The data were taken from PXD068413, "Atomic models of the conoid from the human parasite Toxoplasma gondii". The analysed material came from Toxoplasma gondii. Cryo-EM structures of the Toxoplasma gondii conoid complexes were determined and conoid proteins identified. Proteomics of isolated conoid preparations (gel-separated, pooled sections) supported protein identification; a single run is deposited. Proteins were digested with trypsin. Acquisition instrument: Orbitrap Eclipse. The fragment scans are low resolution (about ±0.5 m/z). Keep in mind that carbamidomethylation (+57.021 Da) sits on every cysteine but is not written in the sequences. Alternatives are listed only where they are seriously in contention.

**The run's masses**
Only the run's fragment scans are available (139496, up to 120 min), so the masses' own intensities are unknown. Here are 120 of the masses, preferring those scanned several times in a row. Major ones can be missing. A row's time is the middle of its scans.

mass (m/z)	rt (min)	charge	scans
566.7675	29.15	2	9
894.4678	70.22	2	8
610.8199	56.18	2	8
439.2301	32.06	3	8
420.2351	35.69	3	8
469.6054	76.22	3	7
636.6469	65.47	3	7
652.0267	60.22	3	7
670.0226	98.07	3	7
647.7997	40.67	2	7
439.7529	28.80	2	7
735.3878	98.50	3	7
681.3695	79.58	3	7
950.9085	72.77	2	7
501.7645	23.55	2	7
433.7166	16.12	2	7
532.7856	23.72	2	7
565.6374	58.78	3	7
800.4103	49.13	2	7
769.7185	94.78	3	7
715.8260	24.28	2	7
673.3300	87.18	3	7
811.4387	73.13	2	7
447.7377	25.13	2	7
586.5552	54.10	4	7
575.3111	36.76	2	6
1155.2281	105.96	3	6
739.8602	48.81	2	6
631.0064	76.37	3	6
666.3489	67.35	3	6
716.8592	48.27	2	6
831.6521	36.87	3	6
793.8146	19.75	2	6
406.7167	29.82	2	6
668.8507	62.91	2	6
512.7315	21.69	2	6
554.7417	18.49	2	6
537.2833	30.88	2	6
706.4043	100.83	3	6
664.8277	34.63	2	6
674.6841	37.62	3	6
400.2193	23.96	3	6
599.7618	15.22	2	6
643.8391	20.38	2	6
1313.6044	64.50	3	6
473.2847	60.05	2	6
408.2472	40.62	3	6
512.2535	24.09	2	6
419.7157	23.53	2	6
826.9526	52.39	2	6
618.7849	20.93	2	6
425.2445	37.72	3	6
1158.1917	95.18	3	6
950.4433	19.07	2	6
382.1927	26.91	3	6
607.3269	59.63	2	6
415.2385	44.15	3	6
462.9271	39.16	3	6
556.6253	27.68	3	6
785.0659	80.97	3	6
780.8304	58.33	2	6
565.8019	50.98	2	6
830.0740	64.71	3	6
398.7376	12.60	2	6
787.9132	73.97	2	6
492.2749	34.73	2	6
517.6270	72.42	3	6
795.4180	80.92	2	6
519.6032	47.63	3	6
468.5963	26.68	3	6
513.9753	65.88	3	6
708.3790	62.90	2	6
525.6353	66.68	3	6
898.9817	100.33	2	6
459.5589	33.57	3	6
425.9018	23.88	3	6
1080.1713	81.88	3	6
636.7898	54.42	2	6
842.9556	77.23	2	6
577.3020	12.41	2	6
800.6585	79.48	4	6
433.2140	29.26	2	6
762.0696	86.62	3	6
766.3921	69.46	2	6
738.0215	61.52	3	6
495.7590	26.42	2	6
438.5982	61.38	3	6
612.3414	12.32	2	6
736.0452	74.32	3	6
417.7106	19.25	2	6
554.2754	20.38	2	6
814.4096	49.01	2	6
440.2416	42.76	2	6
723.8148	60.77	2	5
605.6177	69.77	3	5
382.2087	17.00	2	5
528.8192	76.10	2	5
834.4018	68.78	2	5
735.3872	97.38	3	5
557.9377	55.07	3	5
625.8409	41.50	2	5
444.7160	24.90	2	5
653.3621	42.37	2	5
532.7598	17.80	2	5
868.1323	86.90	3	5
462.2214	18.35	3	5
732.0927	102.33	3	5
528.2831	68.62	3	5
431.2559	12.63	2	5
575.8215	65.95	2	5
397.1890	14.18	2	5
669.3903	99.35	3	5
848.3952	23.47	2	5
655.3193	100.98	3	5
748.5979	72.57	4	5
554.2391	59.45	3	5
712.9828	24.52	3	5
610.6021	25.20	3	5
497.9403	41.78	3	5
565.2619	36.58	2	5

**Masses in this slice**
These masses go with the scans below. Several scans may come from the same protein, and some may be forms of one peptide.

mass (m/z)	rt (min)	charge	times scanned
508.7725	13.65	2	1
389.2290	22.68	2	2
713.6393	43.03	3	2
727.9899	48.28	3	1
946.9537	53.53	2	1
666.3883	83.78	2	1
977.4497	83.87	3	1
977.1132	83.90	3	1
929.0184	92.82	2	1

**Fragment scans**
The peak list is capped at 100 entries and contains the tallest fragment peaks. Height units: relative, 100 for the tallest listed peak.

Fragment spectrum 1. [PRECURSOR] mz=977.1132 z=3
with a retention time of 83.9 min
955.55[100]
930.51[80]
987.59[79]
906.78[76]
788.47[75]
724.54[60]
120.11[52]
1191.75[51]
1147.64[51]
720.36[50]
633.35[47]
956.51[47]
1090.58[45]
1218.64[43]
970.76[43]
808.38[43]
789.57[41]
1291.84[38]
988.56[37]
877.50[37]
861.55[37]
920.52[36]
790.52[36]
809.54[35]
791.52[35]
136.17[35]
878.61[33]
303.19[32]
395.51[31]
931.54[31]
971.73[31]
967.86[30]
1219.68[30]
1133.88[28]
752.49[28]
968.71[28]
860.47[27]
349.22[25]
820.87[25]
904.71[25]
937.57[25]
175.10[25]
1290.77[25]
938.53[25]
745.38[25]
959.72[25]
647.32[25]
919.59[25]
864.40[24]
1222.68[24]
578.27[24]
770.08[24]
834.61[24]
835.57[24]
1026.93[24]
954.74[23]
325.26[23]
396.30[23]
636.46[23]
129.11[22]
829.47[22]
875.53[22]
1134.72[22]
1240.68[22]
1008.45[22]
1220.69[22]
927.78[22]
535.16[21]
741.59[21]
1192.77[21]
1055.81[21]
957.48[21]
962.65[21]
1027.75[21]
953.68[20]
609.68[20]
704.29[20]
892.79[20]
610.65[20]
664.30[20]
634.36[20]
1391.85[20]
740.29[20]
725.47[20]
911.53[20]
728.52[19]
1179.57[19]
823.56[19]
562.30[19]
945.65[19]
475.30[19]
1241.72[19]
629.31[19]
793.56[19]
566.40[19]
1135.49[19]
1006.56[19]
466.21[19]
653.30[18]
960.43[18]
Leading candidate: SNM(ox)WENVLKPGEYFACGPLSASGDGAR (prob. 99%)
Peak identities: 175.10 y(1), 303.19 y(3), 475.30 y(5), 562.30 y(6), 633.35 y(7), 720.36 y(8), 930.51 y(10), 987.59 y(11), 1147.64 y(12), 1218.64 y(13), 829.47 y(16) 2+, 906.78 y(18) 2+, 970.76 y(19) 2+, 1026.93 y(20) 2+, 1133.88 y(22) 2+, 349.22 b(3), 664.30 b(5), 877.50 b(7), 647.32 b(5)-NH3, 120.11 Imm-F, 136.17 Imm-Y, 634.36 y(7) isotope, 931.54 y(10) isotope, 988.56 y(11) isotope, 1219.68 y(13) isotope

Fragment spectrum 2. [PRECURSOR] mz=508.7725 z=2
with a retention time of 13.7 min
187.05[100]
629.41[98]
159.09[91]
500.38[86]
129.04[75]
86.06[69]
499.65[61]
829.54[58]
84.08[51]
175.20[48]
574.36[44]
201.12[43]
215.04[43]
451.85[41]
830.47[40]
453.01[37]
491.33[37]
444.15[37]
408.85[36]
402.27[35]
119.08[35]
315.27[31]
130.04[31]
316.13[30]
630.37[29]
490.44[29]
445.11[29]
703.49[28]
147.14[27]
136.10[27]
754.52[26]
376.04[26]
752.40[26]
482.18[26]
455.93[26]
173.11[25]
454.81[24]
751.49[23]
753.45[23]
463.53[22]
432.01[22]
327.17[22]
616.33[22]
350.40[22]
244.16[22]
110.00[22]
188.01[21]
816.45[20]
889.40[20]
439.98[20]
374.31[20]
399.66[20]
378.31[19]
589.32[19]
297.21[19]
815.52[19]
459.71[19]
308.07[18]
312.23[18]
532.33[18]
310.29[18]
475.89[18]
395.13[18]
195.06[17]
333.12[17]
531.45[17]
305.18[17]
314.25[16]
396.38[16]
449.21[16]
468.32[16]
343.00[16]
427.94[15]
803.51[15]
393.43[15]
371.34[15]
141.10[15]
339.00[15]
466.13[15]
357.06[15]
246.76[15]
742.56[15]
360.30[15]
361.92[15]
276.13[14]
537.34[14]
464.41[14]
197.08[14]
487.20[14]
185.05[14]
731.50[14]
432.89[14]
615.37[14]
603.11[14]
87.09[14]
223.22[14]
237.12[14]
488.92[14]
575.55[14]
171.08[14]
Leading candidate: EALEEAAKR (prob. 90%)
Peak identities: 175.20 y(1), 374.31 y(3), 574.36 y(5), 703.49 y(6), 816.45 y(7), 408.85 y(7) 2+, 201.12 b(2), 314.25 b(3), 173.11 a(2), 499.65 precursor-H2O 2+, 86.06 Imm-L/I, 575.55 y(5) isotope

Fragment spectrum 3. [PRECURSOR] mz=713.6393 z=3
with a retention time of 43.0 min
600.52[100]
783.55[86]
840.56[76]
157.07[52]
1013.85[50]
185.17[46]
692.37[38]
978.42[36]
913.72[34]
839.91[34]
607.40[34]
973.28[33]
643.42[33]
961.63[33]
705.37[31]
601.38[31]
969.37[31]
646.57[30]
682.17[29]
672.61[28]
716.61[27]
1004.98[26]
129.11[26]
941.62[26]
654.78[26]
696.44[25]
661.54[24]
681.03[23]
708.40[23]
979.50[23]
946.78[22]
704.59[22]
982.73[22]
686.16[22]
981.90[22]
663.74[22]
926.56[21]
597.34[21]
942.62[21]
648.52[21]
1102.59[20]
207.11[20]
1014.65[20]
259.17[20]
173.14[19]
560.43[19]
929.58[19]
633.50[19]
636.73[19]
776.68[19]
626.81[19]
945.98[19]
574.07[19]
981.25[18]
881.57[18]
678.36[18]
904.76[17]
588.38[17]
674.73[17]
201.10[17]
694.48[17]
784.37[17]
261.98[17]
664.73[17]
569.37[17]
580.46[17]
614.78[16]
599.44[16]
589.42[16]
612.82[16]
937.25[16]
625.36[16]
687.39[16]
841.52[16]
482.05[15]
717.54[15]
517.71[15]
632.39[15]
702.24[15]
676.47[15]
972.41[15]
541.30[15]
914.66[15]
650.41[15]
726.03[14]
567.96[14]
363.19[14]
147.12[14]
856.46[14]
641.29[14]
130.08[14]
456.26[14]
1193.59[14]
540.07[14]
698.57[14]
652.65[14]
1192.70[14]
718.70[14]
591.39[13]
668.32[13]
Leading candidate: IAEM(ox)LDEQDHSCSPFTDK (prob. 99%)
Peak identities: 147.12 y(1), 363.19 y(3), 607.40 y(5), 694.48 y(6), 941.62 y(8), 540.07 y(9) 2+, 1193.59 y(10), 597.34 y(10) 2+, 661.54 y(11) 2+, 726.03 y(12) 2+, 783.55 y(13) 2+, 839.91 y(14) 2+, 913.72 y(15) 2+, 1013.85 y(17) 2+, 185.17 b(2), 643.42 b(11) 2+, 157.07 a(2)

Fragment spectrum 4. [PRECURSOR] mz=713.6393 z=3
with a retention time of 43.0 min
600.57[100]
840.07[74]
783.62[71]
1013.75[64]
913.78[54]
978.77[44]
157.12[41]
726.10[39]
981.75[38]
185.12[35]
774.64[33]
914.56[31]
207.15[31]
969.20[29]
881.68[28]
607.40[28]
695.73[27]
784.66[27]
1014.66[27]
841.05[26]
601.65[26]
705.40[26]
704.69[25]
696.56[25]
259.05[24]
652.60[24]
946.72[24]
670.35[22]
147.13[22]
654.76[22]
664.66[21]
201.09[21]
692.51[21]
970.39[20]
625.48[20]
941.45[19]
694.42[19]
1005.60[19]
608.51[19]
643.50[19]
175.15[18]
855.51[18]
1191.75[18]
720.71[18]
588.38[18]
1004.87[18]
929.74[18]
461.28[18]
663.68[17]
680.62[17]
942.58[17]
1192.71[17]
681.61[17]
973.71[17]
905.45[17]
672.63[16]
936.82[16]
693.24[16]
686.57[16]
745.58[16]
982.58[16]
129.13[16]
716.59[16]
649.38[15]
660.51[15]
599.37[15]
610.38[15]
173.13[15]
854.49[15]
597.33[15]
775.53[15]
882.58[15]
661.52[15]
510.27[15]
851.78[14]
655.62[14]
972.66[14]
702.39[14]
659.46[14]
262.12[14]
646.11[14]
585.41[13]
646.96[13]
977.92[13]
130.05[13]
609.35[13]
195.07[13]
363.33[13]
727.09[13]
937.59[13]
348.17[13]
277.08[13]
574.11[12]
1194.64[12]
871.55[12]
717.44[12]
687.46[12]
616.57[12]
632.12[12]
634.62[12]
Same precursor as scan 3 and at about the same time. The peaks in common include scan 3's y(6), y(8), y(10) 2+, y(12) 2+, y(13) 2+, y(14) 2+, y(15) 2+ and y(17) 2+.
Leading candidate: IAEM(ox)LDEQDHSCSPFTDK (prob. 99%)
Peak identities: 147.13 y(1), 262.12 y(2), 363.33 y(3), 510.27 y(4), 607.40 y(5), 694.42 y(6), 854.49 y(7), 941.45 y(8), 597.33 y(10) 2+, 726.10 y(12) 2+, 783.62 y(13) 2+, 840.07 y(14) 2+, 913.78 y(15) 2+, 977.92 y(16) 2+, 1013.75 y(17) 2+, 185.12 b(2), 461.28 b(4), 643.50 b(11) 2+, 129.13 y(1)-H2O, 157.12 a(2)

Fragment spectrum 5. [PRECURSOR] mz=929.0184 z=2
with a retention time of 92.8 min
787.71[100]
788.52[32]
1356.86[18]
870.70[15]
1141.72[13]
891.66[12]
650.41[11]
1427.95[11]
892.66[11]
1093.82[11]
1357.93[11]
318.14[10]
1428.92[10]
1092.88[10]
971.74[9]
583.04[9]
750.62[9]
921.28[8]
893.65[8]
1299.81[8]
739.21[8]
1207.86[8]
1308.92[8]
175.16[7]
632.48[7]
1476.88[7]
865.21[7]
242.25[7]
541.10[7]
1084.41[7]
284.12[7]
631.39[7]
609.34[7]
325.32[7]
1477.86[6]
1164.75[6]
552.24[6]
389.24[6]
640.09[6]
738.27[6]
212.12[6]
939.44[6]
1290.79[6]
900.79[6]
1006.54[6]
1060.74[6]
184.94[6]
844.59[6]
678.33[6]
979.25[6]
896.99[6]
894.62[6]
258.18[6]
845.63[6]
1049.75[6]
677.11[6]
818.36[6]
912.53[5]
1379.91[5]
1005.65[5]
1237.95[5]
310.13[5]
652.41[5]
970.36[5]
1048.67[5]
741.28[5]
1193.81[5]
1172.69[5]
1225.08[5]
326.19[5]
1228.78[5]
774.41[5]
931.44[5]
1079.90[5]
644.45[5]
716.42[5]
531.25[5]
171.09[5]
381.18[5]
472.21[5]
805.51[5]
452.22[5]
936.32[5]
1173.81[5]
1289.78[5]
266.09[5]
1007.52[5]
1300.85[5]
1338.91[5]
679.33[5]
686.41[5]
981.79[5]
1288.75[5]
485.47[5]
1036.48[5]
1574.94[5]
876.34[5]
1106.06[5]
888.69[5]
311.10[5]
Leading candidate: VALPPATFESNVPFVLR (prob. 99%)
Peak identities: 175.16 y(1), 631.39 y(5), 844.59 y(7), 1060.74 y(9), 1207.86 y(10), 1308.92 y(11), 1379.91 y(12), 1476.88 y(13), 787.71 y(14) 2+, 171.09 b(2), 650.41 b(7), 1290.79 y(11)-H2O, 870.70 y(16)-H2O 2+, 632.48 b(7)-H2O, 1477.86 y(13) isotope

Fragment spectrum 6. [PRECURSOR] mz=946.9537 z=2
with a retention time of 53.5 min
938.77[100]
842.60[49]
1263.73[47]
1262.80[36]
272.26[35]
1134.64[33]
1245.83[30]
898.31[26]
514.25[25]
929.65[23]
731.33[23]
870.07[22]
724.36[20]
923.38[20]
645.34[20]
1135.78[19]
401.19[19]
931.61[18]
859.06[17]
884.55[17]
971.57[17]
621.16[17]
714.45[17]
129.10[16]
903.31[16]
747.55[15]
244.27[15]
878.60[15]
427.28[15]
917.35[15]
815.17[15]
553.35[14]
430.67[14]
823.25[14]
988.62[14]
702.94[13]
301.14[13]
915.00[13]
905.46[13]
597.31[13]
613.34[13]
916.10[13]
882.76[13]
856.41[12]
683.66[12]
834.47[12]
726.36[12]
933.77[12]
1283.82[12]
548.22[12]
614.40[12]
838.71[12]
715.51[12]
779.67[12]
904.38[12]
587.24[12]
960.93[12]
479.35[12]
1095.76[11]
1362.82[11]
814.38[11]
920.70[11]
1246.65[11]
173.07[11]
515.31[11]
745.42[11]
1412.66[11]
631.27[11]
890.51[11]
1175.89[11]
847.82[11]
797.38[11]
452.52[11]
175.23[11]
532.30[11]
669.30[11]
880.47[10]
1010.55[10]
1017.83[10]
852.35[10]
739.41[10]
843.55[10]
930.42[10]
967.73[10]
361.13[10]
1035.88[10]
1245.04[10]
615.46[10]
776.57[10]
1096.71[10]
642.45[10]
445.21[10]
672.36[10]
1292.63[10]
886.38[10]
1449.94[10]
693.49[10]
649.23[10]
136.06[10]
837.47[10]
Leading candidate: TGGDNSVQYEGATVLEPR (prob. 99%)
Peak identities: 175.23 y(1), 272.26 y(2), 401.19 y(3), 714.45 y(6), 842.60 y(8), 971.57 y(9), 1134.64 y(10), 1262.80 y(11), 445.21 b(5), 532.30 b(6), 631.27 b(7), 427.28 b(5)-H2O, 905.46 b(9)-NH3, 731.33 a(8), 514.25 b(6)-H2O or y(4), 613.34 y(5) or b(7)-H2O, 136.06 Imm-Y, 843.55 y(8) isotope, 1135.78 y(10) isotope

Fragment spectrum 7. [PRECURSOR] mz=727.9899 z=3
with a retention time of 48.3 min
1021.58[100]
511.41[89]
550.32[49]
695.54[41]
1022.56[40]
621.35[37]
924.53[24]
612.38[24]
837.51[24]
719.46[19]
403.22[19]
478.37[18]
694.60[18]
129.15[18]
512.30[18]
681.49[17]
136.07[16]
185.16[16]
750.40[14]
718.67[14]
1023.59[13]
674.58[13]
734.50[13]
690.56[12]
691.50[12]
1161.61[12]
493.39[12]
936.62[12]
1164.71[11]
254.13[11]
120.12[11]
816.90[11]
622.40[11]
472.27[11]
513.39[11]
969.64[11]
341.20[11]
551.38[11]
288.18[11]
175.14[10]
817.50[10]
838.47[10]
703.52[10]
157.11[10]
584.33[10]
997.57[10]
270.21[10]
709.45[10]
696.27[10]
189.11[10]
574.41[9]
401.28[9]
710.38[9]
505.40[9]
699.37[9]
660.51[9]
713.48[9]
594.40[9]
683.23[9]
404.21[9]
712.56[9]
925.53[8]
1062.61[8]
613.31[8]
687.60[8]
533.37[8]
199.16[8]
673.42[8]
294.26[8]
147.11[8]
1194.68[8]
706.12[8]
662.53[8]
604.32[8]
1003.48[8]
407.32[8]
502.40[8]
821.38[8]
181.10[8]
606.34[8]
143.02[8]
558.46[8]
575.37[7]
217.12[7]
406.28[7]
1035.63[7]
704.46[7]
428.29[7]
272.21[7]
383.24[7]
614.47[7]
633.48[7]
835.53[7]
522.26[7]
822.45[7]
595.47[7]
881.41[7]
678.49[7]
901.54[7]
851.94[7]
Leading candidate: DTADFPSSPSGVPSSEAGSSGSR (prob. 99%)
Peak identities: 175.14 y(1), 406.28 y(4), 493.39 y(5), 621.35 y(7), 750.40 y(8), 837.51 y(9), 924.53 y(10), 1021.58 y(11), 511.41 y(11) 2+, 681.49 y(15) 2+, 217.12 b(2), 288.18 b(3), 403.22 b(4), 734.50 b(7), 821.38 b(8), 1062.61 b(11), 1161.61 b(12), 673.42 b(14) 2+, 533.37 y(6)-NH3, 604.32 y(7)-NH3, 502.40 y(11)-H2O 2+, 199.16 b(2)-H2O, 270.21 b(3)-H2O, 189.11 a(2), 550.32 y(6) or b(5), 816.90 y(18) 2+ or b(17) 2+, 120.12 Imm-F, 622.40 y(7) isotope, 838.47 y(9) isotope, 925.53 y(10) isotope, 1022.56 y(11) isotope

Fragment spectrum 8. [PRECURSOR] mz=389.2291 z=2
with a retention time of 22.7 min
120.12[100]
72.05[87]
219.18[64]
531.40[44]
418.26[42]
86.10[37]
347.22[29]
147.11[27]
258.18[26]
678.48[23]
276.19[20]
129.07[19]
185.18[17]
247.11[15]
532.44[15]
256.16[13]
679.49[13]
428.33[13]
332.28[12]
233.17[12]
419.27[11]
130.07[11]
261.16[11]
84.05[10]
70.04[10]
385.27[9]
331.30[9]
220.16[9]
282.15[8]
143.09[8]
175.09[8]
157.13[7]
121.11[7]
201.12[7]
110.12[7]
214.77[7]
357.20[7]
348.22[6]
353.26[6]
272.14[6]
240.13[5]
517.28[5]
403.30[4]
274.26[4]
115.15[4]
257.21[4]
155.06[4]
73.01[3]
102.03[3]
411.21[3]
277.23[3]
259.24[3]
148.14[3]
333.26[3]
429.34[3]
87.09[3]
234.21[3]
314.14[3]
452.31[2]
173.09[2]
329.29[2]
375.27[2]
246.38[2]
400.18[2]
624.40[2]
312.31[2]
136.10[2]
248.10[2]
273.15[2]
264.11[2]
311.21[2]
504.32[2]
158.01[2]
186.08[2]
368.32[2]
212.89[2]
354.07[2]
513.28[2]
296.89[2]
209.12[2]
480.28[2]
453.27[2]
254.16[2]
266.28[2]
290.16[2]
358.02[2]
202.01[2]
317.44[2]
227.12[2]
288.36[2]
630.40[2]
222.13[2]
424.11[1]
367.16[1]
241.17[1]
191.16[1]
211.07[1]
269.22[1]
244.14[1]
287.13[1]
Leading candidate: unknown

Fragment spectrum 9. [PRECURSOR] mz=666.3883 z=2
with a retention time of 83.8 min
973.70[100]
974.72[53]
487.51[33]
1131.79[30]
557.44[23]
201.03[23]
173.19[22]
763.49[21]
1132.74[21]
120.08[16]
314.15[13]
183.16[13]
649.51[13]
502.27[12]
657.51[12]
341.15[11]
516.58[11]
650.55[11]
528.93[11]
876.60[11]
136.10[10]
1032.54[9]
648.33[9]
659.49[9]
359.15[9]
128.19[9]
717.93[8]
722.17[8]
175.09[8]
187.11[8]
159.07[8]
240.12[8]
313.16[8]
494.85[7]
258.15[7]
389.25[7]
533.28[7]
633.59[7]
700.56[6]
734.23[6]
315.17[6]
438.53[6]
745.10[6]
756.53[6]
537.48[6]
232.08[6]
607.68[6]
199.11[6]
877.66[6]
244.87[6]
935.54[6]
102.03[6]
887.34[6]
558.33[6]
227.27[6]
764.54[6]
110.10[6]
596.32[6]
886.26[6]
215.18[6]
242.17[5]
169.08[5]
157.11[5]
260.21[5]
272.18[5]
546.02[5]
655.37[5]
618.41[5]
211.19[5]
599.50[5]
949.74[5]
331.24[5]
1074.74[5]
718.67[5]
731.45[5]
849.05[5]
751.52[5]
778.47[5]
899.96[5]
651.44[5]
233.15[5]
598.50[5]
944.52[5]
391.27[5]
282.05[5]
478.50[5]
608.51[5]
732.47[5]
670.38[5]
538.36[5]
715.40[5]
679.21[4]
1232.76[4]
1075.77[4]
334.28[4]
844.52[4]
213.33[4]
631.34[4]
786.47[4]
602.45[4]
Leading candidate: VTGTPLNFLLTR (prob. 99%)
Peak identities: 175.09 y(1), 389.25 y(3), 502.27 y(4), 649.51 y(5), 763.49 y(6), 876.60 y(7), 973.70 y(8), 487.51 y(8) 2+, 1074.74 y(9), 1131.79 y(10), 1232.76 y(11), 201.03 b(2), 359.15 b(4), 157.11 y(1)-H2O, 631.34 y(5)-H2O, 557.44 y(10)-H2O 2+, 183.16 b(2)-H2O, 240.12 b(3)-H2O, 341.15 b(4)-H2O, 173.19 a(2), 331.24 a(4), 657.51 precursor-H2O 2+, 120.08 Imm-F, 764.54 y(6) isotope, 877.66 y(7) isotope, 974.72 y(8) isotope, 1132.74 y(10) isotope

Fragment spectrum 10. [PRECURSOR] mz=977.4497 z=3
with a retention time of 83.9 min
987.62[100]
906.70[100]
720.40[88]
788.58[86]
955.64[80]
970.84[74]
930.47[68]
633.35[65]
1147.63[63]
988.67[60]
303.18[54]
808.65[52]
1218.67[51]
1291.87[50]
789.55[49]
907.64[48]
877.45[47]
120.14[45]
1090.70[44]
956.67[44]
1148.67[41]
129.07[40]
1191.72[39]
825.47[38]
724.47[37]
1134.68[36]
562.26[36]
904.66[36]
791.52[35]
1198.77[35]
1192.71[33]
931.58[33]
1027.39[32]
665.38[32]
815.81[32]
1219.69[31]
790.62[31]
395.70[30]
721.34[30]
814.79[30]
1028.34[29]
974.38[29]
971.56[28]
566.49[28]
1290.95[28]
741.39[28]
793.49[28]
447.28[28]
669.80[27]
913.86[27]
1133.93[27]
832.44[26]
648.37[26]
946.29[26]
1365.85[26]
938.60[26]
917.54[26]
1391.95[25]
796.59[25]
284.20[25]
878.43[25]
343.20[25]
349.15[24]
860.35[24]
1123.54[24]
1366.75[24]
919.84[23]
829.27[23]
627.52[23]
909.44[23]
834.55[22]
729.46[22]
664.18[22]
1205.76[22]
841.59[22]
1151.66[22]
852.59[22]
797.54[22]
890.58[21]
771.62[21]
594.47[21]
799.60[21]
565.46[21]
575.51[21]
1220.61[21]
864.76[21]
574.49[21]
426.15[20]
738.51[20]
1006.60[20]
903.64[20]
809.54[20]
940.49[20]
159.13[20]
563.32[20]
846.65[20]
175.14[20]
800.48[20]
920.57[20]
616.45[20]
Leading candidate: SNM(ox)WENVLKPGEYFACGPLSASGDGAR as its M+1 isotope (prob. 98%)
Peak identities: 175.14 y(1), 303.18 y(3), 562.26 y(6), 633.35 y(7), 720.40 y(8), 930.47 y(10), 987.62 y(11), 1147.63 y(12), 574.49 y(12) 2+, 1218.67 y(13), 906.70 y(18) 2+, 970.84 y(19) 2+, 1027.39 y(20) 2+, 1133.93 y(22) 2+, 349.15 b(3), 664.18 b(5), 877.45 b(7), 120.14 Imm-F, 159.13 Imm-W, 721.34 y(8) isotope, 878.43 b(7) isotope, 931.58 y(10) isotope, 988.67 y(11) isotope, 1148.67 y(12) isotope, 1219.69 y(13) isotope

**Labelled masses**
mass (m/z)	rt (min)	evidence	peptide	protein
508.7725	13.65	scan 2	EALEEAAKR	-
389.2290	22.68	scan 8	unknown	-
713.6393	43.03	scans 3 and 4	IAEM(ox)LDEQDHSCSPFTDK	TDC1, putative (A0A125YIE1)
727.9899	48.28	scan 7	DTADFPSSPSGVPSSEAGSSGSR	TDC1, putative (A0A125YIE1)
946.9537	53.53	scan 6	TGGDNSVQYEGATVLEPR	DNA polymerase (A0A125YP50)
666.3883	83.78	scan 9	VTGTPLNFLLTR	DNA polymerase (A0A125YP50)
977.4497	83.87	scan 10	SNM(ox)WENVLKPGEYFACGPLSASGDGAR as its M+1 isotope	TDC1, putative (A0A125YIE1)
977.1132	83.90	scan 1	SNM(ox)WENVLKPGEYFACGPLSASGDGAR	TDC1, putative (A0A125YIE1)
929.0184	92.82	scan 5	VALPPATFESNVPFVLR	DNA polymerase (A0A125YP50)

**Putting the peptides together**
- Scans 1, 3, 4, 7 and 10: 3 peptides of TDC1, putative (TGME49_244370, A0A125YIE1). These scans cover residues 90-112, 300-326 and 558-575 of its 584 residues.
- Scans 5, 6 and 9: 3 peptides of DNA polymerase (TGME49_258030, A0A125YP50). These scans cover residues 370-386, 704-715 and 742-759 of its 1268 residues.